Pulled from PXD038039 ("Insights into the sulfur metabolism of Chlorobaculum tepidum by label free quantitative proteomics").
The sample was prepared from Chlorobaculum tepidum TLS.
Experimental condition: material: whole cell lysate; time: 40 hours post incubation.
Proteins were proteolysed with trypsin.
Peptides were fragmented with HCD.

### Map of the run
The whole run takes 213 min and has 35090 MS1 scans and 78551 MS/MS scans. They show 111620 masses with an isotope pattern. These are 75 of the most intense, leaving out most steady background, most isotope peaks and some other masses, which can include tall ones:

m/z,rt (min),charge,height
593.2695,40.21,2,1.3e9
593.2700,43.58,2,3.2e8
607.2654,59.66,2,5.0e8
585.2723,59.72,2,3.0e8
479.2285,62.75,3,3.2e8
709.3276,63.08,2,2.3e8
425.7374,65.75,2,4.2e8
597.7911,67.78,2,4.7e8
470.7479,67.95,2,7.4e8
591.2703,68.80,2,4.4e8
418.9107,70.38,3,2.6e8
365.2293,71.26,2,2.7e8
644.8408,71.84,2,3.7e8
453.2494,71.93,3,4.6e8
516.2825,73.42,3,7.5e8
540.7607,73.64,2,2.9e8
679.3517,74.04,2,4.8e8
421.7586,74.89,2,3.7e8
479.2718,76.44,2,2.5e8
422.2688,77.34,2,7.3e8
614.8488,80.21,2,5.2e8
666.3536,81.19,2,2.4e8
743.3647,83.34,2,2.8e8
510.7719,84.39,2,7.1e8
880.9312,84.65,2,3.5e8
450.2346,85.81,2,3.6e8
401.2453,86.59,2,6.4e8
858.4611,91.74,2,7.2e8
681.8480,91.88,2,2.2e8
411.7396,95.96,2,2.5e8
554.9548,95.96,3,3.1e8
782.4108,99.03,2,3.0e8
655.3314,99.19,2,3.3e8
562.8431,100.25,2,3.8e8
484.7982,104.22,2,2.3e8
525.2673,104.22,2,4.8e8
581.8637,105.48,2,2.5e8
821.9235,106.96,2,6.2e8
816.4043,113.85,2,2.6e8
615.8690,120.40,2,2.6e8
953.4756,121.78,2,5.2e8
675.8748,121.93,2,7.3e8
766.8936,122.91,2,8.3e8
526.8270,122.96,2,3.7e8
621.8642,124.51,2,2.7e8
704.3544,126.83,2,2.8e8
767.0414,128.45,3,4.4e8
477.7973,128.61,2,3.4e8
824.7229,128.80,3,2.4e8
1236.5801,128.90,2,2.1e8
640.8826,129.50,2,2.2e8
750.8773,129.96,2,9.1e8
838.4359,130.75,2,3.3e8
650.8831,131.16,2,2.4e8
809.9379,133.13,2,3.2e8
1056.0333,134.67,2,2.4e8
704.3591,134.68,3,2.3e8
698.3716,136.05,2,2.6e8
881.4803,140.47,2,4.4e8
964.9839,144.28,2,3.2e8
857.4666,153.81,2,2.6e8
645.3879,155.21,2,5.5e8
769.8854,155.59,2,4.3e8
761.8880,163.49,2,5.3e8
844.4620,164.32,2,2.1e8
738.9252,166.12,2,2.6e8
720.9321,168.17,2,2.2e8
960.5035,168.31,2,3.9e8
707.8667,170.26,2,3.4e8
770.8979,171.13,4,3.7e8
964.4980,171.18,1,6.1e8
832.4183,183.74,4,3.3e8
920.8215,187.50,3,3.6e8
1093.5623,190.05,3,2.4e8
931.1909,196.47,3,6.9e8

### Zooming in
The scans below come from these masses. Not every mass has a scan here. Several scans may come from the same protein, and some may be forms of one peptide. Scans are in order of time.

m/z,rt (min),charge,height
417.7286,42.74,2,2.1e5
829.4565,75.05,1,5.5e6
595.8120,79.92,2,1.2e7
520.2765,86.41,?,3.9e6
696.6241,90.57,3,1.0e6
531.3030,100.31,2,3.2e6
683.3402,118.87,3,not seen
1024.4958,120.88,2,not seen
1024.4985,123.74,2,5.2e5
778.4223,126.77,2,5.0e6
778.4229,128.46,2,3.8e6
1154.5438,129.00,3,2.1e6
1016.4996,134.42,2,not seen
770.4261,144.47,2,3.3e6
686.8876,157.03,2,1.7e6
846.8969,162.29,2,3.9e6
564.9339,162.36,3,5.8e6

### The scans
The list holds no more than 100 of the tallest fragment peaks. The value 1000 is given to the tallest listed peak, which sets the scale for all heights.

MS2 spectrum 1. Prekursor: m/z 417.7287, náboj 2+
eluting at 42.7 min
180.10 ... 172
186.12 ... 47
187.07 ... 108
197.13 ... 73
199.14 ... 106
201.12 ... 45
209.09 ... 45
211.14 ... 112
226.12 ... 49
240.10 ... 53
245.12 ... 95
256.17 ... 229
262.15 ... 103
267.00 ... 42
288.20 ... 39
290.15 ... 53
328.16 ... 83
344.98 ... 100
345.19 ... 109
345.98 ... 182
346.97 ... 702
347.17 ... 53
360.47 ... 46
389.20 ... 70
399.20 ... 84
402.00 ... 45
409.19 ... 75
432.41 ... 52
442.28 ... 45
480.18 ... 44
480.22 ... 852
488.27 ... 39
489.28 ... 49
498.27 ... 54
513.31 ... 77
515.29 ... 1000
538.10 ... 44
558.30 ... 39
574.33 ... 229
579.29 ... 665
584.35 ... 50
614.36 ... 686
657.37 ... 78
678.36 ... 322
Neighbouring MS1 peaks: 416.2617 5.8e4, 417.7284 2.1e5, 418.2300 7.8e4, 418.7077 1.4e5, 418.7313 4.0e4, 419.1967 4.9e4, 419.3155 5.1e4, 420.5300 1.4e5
Fragment annotation:
* 262.15 = y2+
* 409.19 = y3+
* 480.22 = y4+
* 579.29 = y5+
* 290.15 = y5++
* 678.36 = y6+
* 256.17 = b3+
* 245.12 = y2-NH3+
* 345.19 = y3-CH4SO+
* 515.29 = y5-CH4SO+
* 614.36 = y6-CH4SO+
Likeliest peptide: GVVVAM(+15.99)SR
Estimated confidence: 99%

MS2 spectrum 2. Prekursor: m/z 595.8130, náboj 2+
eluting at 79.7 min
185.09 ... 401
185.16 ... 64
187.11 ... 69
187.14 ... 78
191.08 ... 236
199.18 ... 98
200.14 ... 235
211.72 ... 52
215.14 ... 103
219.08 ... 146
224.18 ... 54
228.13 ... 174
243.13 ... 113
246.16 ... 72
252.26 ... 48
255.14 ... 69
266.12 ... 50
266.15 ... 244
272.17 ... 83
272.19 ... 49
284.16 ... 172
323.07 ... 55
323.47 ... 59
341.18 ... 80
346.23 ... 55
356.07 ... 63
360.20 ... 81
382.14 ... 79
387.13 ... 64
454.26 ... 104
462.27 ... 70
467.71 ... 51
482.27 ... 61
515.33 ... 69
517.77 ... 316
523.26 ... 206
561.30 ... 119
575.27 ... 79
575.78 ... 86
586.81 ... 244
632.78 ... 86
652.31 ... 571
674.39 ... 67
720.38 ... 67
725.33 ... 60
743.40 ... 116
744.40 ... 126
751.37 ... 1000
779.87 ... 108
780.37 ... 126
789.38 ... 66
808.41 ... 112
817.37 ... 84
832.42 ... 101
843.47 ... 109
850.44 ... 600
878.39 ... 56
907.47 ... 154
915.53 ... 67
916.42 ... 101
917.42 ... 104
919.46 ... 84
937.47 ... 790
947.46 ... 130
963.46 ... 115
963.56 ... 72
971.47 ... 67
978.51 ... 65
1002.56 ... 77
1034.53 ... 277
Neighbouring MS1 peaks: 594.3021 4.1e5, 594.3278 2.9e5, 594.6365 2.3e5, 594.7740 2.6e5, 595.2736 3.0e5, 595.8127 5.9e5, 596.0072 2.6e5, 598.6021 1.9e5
Fragment annotation:
* 246.16 = y2+
* 360.20 = y3+
* 523.26 = y4+
* 652.31 = y5+
* 751.37 = y6+
* 850.44 = y7+
* 937.47 = y8+
* 1034.53 = y9+
* 517.77 = y9++
* 341.18 = b4+
* 919.46 = y8-H2O+
* 586.81 = parent-H2O++
* 185.09 = internal PS
* 187.11 = internal SV
* 266.15 = internal VPS-H2O
* 284.16 = internal VPS
Likeliest peptide: GVPSVVEYNAR
Estimated confidence: 99%

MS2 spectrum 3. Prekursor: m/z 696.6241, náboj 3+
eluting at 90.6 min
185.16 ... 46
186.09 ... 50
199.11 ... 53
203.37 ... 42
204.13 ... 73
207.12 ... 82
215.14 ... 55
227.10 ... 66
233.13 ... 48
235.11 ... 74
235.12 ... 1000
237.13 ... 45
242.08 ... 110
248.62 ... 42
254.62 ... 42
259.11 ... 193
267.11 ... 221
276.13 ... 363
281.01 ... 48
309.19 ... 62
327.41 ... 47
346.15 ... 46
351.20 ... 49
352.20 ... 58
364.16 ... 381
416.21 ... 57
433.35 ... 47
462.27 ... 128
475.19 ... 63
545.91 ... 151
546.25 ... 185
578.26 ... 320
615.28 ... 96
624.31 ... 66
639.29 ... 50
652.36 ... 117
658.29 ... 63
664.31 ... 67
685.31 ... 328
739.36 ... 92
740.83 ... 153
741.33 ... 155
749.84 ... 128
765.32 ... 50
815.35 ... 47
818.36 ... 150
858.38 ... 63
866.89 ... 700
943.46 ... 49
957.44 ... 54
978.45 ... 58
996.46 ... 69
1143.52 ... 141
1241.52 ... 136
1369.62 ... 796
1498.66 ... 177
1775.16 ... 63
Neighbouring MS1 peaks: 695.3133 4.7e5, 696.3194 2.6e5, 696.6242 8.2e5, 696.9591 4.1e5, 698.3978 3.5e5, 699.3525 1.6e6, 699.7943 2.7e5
Fragment annotation: none
Likeliest peptide: unknown

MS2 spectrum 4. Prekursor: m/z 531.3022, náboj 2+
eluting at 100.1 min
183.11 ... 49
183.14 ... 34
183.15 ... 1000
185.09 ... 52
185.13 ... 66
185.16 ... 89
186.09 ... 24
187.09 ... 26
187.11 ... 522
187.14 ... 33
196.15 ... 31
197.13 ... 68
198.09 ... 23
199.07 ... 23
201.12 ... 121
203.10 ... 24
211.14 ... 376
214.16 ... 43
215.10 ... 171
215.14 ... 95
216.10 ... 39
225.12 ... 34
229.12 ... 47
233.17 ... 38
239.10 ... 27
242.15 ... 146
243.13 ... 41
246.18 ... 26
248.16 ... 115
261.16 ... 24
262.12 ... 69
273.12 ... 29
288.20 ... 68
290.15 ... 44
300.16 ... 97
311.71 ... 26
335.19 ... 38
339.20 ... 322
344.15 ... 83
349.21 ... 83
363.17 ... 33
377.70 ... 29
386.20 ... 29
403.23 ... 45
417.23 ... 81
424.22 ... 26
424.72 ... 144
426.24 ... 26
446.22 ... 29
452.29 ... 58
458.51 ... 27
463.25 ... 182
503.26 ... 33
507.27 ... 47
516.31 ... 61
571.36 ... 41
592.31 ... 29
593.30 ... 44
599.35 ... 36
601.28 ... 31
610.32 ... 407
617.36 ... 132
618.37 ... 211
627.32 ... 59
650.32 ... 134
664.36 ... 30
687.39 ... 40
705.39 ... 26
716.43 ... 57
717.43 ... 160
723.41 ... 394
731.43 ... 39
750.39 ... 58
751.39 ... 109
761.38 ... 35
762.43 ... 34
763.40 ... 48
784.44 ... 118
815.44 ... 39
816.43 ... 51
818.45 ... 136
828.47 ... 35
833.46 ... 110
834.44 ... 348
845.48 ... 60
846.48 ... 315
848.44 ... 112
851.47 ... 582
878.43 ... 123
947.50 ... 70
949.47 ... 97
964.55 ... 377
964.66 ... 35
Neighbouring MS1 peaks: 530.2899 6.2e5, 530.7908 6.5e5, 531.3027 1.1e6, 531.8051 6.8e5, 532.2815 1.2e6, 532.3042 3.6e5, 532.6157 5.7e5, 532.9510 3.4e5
Fragment annotation:
* 248.16 = y2+
* 349.21 = y3+
* 463.25 = y4+
* 610.32 = y5+
* 723.41 = y6+
* 851.47 = y7+
* 426.24 = y7++
* 964.55 = y8+
* 211.14 = b2+
* 339.20 = b3+
* 452.29 = b4+
* 599.35 = b5+
* 446.22 = y4-NH3+
* 592.31 = y5-H2O+
* 593.30 = y5-NH3+
* 705.39 = y6-H2O+
* 833.46 = y7-H2O+
* 834.44 = y7-NH3+
* 417.23 = y7-H2O++
* 183.15 = a2+
* 571.36 = a5+
* 185.09 = internal TT-H2O
* 198.09 = internal NT-H2O
* 203.10 = internal TT
* 214.16 = internal LQ-CO
* 216.10 = internal NT
* 233.17 = internal IF-CO
* 242.15 = internal LQ
* 261.16 = internal IF
* 262.12 = internal FN
* 363.17 = internal FNT
* 503.26 = internal QIFN
Likeliest peptide: PLQIFNTTK
Estimated confidence: 99%
Further peaks fit a co-eluting peptide: IADIGSDLMK/2 at m/z 531.78, with b2+ 185.13, b3+ 300.16, y6+ 650.32, y7+ 763.40, y8+ 878.43, y9+ 949.47

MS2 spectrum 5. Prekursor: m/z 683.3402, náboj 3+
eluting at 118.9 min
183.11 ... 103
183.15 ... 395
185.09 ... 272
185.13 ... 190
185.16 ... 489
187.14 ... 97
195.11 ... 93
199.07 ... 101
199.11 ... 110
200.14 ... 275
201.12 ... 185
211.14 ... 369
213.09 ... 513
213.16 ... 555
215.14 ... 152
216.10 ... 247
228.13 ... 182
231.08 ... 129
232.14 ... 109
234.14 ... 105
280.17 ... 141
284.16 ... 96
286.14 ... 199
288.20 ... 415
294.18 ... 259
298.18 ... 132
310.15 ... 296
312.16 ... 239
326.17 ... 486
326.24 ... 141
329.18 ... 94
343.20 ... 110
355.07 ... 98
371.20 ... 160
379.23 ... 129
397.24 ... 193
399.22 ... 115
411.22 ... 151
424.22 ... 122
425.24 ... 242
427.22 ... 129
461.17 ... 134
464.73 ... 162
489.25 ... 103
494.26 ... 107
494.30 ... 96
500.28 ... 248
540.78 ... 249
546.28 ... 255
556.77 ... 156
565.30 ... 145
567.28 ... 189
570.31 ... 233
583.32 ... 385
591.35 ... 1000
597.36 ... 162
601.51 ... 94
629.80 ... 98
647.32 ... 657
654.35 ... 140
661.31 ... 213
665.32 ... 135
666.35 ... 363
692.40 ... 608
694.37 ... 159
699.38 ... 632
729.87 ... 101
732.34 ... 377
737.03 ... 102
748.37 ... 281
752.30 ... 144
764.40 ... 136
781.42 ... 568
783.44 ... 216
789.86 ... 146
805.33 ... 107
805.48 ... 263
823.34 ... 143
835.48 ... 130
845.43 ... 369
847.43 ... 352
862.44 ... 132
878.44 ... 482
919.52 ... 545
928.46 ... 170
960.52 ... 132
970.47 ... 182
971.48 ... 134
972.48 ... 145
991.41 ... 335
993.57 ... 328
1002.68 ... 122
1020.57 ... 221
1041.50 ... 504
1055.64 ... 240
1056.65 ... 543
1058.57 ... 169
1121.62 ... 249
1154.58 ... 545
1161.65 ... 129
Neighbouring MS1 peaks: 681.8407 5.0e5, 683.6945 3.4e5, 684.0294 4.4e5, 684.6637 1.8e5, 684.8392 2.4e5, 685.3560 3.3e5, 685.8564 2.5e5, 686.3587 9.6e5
Fragment annotation:
* 647.32 = y5+
* 748.37 = y6+
* 847.43 = y7+
* 424.22 = y7++
* 960.52 = y8+
* 216.10 = b2+
* 752.30 = b8+
* 823.34 = b9+
* 583.32 = y5-CH4SO+
* 783.44 = y7-CH4SO+
* 993.57 = y9-CH4SO+
* 199.07 = b2-NH3+
* 805.33 = b9-H2O+
Likeliest peptide: NTGGMGAYAPAPLVTPEVM(+15.99)R
Estimated confidence: 90%
Further peaks fit a co-eluting peptide: KNQPDVVM(+15.99)TTNITPSIFK/3 at m/z 683.69, with y2+ 294.18, b3+ 371.20, y4+ 494.30, y5+ 591.35, y6+ 692.40, b7+ 781.42, y7+ 805.48, y8+ 919.52, b8+ 928.46, y9+ 1020.57, y10+ 1121.62

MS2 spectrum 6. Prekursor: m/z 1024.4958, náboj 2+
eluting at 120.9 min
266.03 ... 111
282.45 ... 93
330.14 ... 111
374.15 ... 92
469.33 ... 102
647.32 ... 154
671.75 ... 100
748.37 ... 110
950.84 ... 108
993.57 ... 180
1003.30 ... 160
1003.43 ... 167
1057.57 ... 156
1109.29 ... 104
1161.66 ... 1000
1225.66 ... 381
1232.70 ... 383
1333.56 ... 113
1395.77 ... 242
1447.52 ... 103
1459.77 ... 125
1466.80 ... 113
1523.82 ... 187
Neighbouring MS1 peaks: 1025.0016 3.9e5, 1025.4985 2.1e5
Fragment annotation:
* 647.32 = y5+
* 748.37 = y6+
* 1057.57 = y9+
* 1225.66 = y11+
* 1459.77 = y13+
* 330.14 = b4+
* 993.57 = y9-CH4SO+
* 1161.66 = y11-CH4SO+
* 1232.70 = y12-CH4SO+
* 1395.77 = y13-CH4SO+
* 1466.80 = y14-CH4SO+
* 1523.82 = y15-CH4SO+
Likeliest peptide: NTGGMGAYAPAPLVTPEVM(+15.99)R
Estimated confidence: 90%

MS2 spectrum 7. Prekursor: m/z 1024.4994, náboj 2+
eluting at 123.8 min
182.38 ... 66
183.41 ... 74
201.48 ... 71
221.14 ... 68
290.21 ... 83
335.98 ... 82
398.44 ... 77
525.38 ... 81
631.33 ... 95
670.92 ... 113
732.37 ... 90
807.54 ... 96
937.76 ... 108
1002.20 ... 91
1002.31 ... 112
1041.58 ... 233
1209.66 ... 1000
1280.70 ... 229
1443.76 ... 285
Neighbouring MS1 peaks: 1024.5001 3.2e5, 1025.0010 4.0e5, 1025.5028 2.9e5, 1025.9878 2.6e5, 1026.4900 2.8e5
Fragment annotation:
* 631.33 = y5+
* 732.37 = y6+
* 1041.58 = y9+
* 1209.66 = y11+
* 1280.70 = y12+
* 1443.76 = y13+
Likeliest peptide: NTGGM(+15.99)GAYAPAPLVTPEVMR
Estimated confidence: 90%

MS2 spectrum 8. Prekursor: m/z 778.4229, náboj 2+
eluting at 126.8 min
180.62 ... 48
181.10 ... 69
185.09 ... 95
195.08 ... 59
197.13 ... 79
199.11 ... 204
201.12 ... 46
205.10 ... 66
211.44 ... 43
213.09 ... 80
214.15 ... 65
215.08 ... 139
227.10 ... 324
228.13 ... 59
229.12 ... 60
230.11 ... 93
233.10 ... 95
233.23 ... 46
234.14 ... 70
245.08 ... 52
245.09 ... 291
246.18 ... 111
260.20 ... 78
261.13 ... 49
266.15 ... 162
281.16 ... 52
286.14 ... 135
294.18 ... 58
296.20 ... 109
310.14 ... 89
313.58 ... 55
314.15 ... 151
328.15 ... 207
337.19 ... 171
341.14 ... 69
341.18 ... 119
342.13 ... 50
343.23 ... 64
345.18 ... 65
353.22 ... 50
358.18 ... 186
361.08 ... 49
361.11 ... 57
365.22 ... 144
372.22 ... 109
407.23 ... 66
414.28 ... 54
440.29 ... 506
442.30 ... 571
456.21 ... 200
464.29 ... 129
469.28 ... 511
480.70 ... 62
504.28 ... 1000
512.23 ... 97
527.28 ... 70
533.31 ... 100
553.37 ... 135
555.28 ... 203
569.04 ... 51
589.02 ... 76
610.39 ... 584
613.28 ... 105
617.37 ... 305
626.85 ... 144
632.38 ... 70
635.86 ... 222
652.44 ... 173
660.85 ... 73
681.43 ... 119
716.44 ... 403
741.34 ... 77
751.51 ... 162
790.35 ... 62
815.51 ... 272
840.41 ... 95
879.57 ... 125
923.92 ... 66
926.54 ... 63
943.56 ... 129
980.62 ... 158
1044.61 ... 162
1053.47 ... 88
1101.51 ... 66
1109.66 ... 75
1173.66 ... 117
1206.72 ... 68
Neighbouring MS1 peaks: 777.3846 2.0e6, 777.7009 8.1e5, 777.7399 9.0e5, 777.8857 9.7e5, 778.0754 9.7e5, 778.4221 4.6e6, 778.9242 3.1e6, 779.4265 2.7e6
Fragment annotation:
* 260.20 = y2+
* 407.23 = y3+
* 504.28 = y4+
* 617.37 = y5+
* 716.44 = y6+
* 815.51 = y7+
* 943.56 = y8+
* 1044.61 = y9+
* 1173.66 = y10+
* 635.86 = y11++
* 286.14 = b3+
* 512.23 = b5+
* 613.28 = b6+
* 741.34 = b7+
* 840.41 = b8+
* 343.23 = y3-CH4SO+
* 440.29 = y4-CH4SO+
* 553.37 = y5-CH4SO+
* 652.44 = y6-CH4SO+
* 751.51 = y7-CH4SO+
* 879.57 = y8-CH4SO+
* 926.54 = y8-NH3+
* 980.62 = y9-CH4SO+
* 1109.66 = y10-CH4SO+
* 626.85 = y11-H2O++
* 310.14 = internal PET-H2O
* 328.15 = internal PET
* 342.13 = internal DPE
* 358.18 = internal LPM(+15.99)
* 456.21 = internal PETQ
* 555.28 = internal PETQV
Likeliest peptide: LGDPETQVVLPM(+15.99)LK
Estimated confidence: 99%

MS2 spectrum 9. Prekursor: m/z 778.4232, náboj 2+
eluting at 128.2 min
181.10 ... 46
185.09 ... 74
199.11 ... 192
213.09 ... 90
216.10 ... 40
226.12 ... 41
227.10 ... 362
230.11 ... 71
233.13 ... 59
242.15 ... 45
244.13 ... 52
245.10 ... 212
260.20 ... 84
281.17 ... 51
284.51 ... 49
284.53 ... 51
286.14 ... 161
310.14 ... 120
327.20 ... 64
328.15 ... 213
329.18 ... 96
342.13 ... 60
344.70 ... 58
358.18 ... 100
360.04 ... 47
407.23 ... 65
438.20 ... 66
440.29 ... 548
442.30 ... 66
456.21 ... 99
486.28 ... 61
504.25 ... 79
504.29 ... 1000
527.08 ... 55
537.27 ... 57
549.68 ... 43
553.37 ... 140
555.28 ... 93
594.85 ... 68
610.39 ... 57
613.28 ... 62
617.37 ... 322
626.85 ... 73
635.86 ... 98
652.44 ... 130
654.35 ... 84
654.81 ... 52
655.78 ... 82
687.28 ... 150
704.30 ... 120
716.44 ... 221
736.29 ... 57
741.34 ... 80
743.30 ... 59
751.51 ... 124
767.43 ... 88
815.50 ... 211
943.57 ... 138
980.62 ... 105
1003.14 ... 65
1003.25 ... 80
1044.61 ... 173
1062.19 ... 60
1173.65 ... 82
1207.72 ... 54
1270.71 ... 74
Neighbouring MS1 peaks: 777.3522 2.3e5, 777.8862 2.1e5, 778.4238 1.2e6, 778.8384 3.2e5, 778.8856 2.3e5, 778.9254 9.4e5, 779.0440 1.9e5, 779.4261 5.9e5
The same precursor as scan 8. The peaks in common include scan 8's y4+, y5+, y6+, y7+, y8+, y9+, y10+ and y11++.
Fragment annotation:
* 260.20 = y2+
* 407.23 = y3+
* 504.29 = y4+
* 617.37 = y5+
* 716.44 = y6+
* 815.50 = y7+
* 943.57 = y8+
* 1044.61 = y9+
* 1173.65 = y10+
* 1270.71 = y11+
* 635.86 = y11++
* 286.14 = b3+
* 613.28 = b6+
* 741.34 = b7+
* 440.29 = y4-CH4SO+
* 486.28 = y4-H2O+
* 553.37 = y5-CH4SO+
* 652.44 = y6-CH4SO+
* 751.51 = y7-CH4SO+
* 980.62 = y9-CH4SO+
* 626.85 = y11-H2O++
* 310.14 = internal PET-H2O
* 327.20 = internal QVV
* 328.15 = internal PET
* 329.18 = internal TQV
* 342.13 = internal DPE
* 358.18 = internal LPM(+15.99)
* 456.21 = internal PETQ
* 555.28 = internal PETQV
* 654.35 = internal PETQVV
Likeliest peptide: LGDPETQVVLPM(+15.99)LK
Estimated confidence: 99%

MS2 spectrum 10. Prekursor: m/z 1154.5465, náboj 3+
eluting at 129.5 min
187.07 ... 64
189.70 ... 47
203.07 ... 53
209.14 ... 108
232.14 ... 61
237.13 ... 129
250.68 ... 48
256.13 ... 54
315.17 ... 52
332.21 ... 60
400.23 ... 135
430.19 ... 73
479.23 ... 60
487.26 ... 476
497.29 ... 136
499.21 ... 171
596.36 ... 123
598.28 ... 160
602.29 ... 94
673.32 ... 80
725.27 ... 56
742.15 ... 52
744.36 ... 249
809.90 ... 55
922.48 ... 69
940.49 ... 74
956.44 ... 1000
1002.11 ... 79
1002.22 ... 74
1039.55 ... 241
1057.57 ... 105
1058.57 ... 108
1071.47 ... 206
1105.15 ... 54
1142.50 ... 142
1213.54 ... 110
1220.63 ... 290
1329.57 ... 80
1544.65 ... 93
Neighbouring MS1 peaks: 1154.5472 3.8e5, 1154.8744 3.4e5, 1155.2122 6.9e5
Fragment annotation: none
Likeliest peptide: unassigned
Part of the spectrum fits: HVLFVSSTSVYPASGGEVVESDAADPDAADSPAGR/3 at m/z 1154.21, with y2+ 232.14, b2+ 237.13, y4+ 400.23, y5+ 487.26, b4+ 497.29, b5+ 596.36, y6+ 602.29, y7+ 673.32, y8+ 744.36, y10+ 956.44, b10+ 1057.57, y11+ 1071.47, y12+ 1142.50, y13+ 1213.54, b11+ 1220.63, y16+ 1544.65

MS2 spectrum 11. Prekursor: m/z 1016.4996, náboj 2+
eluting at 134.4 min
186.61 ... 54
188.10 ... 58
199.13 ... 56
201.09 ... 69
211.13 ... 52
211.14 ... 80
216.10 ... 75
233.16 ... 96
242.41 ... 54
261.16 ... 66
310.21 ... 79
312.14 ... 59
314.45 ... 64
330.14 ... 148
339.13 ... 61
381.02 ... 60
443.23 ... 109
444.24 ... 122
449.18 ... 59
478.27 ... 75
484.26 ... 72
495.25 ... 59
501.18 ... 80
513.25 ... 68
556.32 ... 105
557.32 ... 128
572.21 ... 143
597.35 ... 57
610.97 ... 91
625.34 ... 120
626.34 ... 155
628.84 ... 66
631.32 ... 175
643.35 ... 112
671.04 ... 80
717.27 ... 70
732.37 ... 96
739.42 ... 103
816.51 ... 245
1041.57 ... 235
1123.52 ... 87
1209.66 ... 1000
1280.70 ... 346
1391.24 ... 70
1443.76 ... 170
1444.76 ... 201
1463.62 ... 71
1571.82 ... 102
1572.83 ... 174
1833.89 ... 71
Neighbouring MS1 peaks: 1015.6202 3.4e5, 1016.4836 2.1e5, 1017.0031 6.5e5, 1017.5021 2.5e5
Compared with scan 6, the neutral mass is about 15.99 Da lighter. Shared peaks include scan 6's b4+. Shifted by that mass: scan 6's y5+ to 631.32, y6+ to 732.37, y9+ to 1041.57, y11+ to 1209.66, y13+ to 1443.76.
Fragment annotation:
* 631.32 = y5+
* 732.37 = y6+
* 1041.57 = y9+
* 1209.66 = y11+
* 1280.70 = y12+
* 1443.76 = y13+
* 1571.82 = y15+
* 216.10 = b2+
* 330.14 = b4+
* 501.18 = b6-NH3+
* 572.21 = b7-NH3+
* 188.10 = a2+
* 211.14 = internal PL
* 310.21 = internal PLV
* 1444.76 = y13+ 13C
* 1572.83 = y15+ 13C
Likeliest peptide: NTGGMGAYAPAPLVTPEVMR
Estimated confidence: 90%

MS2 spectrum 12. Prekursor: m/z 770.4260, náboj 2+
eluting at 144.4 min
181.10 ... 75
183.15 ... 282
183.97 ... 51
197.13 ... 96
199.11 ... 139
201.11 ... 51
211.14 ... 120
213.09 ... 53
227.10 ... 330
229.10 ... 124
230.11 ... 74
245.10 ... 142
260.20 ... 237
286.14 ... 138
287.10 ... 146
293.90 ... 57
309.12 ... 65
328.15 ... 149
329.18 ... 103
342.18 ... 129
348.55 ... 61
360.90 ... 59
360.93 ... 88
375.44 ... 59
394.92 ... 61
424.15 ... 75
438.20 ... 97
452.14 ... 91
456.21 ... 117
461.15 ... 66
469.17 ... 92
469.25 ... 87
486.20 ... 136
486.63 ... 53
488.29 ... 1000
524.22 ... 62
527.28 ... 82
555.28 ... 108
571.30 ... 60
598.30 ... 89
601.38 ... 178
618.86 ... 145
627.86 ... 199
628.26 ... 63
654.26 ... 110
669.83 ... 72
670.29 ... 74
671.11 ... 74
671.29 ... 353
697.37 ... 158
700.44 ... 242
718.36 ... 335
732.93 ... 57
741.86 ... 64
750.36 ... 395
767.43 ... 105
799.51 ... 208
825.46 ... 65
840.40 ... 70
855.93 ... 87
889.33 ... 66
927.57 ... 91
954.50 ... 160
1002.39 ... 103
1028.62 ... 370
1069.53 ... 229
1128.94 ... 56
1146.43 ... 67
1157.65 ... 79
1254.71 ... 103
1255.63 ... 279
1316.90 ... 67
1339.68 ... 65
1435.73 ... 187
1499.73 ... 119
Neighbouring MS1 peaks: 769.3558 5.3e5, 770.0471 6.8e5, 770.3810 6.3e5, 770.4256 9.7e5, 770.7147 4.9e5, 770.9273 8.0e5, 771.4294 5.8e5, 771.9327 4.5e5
Relative to scan 8, the neutral mass is about 15.99 Da lighter. Shared peaks include scan 8's b3+, b8+ and y2+. Shifted by that mass: scan 8's y4+ to 488.29, y5+ to 601.38, y6+ to 700.44, y7+ to 799.51, y8+ to 927.57.
Fragment annotation:
* 260.20 = y2+
* 488.29 = y4+
* 601.38 = y5+
* 700.44 = y6+
* 799.51 = y7+
* 927.57 = y8+
* 1028.62 = y9+
* 1157.65 = y10+
* 1254.71 = y11+
* 627.86 = y11++
* 286.14 = b3+
* 840.40 = b8+
* 618.86 = y11-H2O++
* 328.15 = internal PET
* 329.18 = internal TQV
* 342.18 = internal LPM
* 456.21 = internal PETQ
* 555.28 = internal PETQV
Likeliest peptide: LGDPETQVVLPMLK
Estimated confidence: 99%

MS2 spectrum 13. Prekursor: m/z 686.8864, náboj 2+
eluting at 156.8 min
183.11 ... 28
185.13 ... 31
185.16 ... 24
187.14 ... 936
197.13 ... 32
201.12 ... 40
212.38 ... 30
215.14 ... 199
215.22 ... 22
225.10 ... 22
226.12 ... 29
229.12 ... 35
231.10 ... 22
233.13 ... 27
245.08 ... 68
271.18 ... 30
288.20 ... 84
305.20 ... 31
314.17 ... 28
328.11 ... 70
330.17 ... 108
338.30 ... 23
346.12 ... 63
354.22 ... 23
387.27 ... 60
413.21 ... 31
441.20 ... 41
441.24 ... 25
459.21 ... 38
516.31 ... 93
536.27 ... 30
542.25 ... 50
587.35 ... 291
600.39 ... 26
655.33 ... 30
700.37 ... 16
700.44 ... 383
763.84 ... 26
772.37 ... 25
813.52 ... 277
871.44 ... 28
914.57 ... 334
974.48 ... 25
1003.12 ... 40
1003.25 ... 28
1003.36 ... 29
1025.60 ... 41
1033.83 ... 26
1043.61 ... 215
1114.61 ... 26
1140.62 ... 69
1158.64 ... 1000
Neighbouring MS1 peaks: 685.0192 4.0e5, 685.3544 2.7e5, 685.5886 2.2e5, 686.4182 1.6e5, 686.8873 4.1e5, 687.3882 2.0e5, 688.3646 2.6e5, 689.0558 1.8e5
Fragment annotation:
* 288.20 = y2+
* 387.27 = y3+
* 516.31 = y4+
* 587.35 = y5+
* 700.44 = y6+
* 813.52 = y7+
* 914.57 = y8+
* 1043.61 = y9+
* 1158.64 = y10+
* 215.14 = b2+
* 330.17 = b3+
* 459.21 = b4+
* 271.18 = y2-NH3+
* 1025.60 = y9-H2O+
* 1140.62 = y10-H2O+
* 197.13 = b2-H2O+
* 441.20 = b4-H2O+
* 542.25 = b5-H2O+
* 655.33 = b6-H2O+
* 187.14 = a2+
* 185.13 = internal LA
* 201.12 = internal ID-CO
* 229.12 = internal ID
* 231.10 = internal ET
* 245.08 = internal DE
* 314.17 = internal LAE
* 328.11 = internal DET-H2O
* 346.12 = internal DET
Likeliest peptide: TIDETLLAEVIR
Estimated confidence: 99%

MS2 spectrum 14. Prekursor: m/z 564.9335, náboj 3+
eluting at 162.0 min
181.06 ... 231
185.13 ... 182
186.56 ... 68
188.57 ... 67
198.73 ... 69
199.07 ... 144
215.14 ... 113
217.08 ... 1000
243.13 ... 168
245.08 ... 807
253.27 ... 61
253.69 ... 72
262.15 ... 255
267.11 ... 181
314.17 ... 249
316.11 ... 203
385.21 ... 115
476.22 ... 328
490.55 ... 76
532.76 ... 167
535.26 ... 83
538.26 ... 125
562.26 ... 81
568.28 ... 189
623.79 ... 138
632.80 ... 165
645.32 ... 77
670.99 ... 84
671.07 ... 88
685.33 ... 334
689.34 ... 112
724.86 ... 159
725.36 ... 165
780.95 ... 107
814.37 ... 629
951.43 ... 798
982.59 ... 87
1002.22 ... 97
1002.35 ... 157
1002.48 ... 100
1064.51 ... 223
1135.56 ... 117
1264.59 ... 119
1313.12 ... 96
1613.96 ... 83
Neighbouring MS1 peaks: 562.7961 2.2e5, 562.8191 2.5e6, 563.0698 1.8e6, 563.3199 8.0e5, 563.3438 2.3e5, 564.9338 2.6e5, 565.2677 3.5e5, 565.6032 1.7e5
Fragment annotation:
* 262.15 = y2+
* 538.26 = y4+
* 685.33 = y5+
* 814.37 = y6+
* 951.43 = y7+
* 476.22 = y7++
* 1064.51 = y8+
* 532.76 = y8++
* 1135.56 = y9+
* 568.28 = y9++
* 1264.59 = y10+
* 632.80 = y10++
* 689.34 = y11++
* 724.86 = y12++
* 245.08 = b2+
* 316.11 = b3+
* 623.79 = y10-H2O++
* 217.08 = a2+
* 185.13 = internal AL
* 215.14 = internal LE-CO
* 243.13 = internal LE
* 267.11 = internal HE
* 314.17 = internal EAL
* 385.21 = internal ALEA
* 725.36 = y12++ 13C
Likeliest peptide: DEALEAIHEFFESR
Estimated confidence: 99%

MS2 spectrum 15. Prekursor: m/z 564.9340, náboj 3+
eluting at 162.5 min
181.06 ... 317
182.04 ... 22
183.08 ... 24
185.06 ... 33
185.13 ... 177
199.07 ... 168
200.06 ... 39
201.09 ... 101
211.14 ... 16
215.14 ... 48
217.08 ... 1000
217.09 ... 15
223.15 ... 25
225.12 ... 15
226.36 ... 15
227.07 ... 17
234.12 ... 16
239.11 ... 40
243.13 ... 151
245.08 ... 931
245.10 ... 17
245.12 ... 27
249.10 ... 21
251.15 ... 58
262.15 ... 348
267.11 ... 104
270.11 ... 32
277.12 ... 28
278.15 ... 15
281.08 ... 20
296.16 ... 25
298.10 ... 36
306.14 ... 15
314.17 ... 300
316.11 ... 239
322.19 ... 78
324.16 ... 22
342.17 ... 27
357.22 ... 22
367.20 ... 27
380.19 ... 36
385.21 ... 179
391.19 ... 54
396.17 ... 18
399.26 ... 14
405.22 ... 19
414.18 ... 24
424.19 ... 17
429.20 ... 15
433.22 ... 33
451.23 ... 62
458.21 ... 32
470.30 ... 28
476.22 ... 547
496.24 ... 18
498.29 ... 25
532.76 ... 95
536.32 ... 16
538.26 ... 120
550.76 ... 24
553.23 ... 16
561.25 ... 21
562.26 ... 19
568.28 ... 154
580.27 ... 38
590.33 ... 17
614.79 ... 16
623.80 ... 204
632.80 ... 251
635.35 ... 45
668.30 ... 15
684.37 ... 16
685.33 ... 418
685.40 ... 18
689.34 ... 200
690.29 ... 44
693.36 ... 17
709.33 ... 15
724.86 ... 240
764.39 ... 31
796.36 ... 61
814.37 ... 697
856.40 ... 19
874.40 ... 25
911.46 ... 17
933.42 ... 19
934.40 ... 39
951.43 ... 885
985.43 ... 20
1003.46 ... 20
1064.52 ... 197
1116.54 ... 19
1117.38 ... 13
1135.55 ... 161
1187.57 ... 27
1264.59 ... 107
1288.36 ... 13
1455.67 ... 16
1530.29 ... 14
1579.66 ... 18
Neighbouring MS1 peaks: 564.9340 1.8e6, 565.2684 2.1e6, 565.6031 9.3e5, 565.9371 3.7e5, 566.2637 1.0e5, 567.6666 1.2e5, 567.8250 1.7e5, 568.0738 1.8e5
Same precursor as scan 14. Shared peaks include scan 14's y8+, y8++, y9+, y9++, y10+, y10++, y11++ and y12++.
Fragment annotation:
* 262.15 = y2+
* 391.19 = y3+
* 538.26 = y4+
* 685.33 = y5+
* 814.37 = y6+
* 951.43 = y7+
* 476.22 = y7++
* 1064.52 = y8+
* 532.76 = y8++
* 1135.55 = y9+
* 568.28 = y9++
* 1264.59 = y10+
* 632.80 = y10++
* 689.34 = y11++
* 724.86 = y12++
* 245.08 = b2+
* 316.11 = b3+
* 429.20 = b4+
* 245.12 = y2-NH3+
* 668.30 = y5-NH3+
* 796.36 = y6-H2O+
* 933.42 = y7-H2O+
* 934.40 = y7-NH3+
* 623.80 = y10-H2O++
* 227.07 = b2-H2O+
* 298.10 = b3-H2O+
* 217.08 = a2+
* 183.08 = internal EA-H2O
* 185.13 = internal AL
* 201.09 = internal EA
* 215.14 = internal LE-CO
* 223.15 = internal IH-CO
* 225.12 = internal LE-H2O
* 239.11 = internal HE-CO
* 243.13 = internal LE
* 249.10 = internal HE-H2O
* 251.15 = internal IH
* 267.11 = internal HE
* 277.12 = internal EF
* 296.16 = internal EAL-H2O
* 314.17 = internal EAL
* 322.19 = internal AIH
* 380.19 = internal IHE
* 385.21 = internal ALEA
* 396.17 = internal HEF-H2O
* 414.18 = internal HEF
* 424.19 = internal EFF
* 451.23 = internal EAIH
* 553.23 = internal EFFE
* 561.25 = internal HEFF
Likeliest peptide: DEALEAIHEFFESR
Estimated confidence: 99%

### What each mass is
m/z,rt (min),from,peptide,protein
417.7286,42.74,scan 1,GVVVAM(+15.99)SR,purD
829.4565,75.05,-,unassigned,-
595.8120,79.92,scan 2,GVPSVVEYNAR,purD
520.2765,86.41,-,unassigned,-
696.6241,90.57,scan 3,unassigned,-
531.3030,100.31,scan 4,PLQIFNTTK,ybeY
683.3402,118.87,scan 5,NTGGMGAYAPAPLVTPEVM(+15.99)R,purD
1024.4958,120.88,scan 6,NTGGMGAYAPAPLVTPEVM(+15.99)R,purD
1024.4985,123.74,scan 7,NTGGM(+15.99)GAYAPAPLVTPEVMR,purD
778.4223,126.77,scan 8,LGDPETQVVLPM(+15.99)LK,purD
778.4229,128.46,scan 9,LGDPETQVVLPM(+15.99)LK,purD
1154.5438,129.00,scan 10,unassigned,-
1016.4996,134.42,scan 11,NTGGMGAYAPAPLVTPEVMR,purD
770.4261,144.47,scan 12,LGDPETQVVLPMLK,purD
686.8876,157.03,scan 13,TIDETLLAEVIR,ybeY
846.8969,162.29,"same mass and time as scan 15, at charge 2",DEALEAIHEFFESR,purD
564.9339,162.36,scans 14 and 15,DEALEAIHEFFESR,purD

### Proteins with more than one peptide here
- Scans 1, 2, 5, 6, 7, 8, 9, 11, 12, 14 and 15: 5 peptides of Phosphoribosylamine--glycine ligase (purD, Q8KBV8). These scans cover residues 156-177, 228-247 and 281-305 of its 425 residues.
- Scans 4 and 13: 2 peptides of Endoribonuclease YbeY (ybeY, Q8KCN1). These scans cover residues 2-10 and 12-23 of its 137 residues.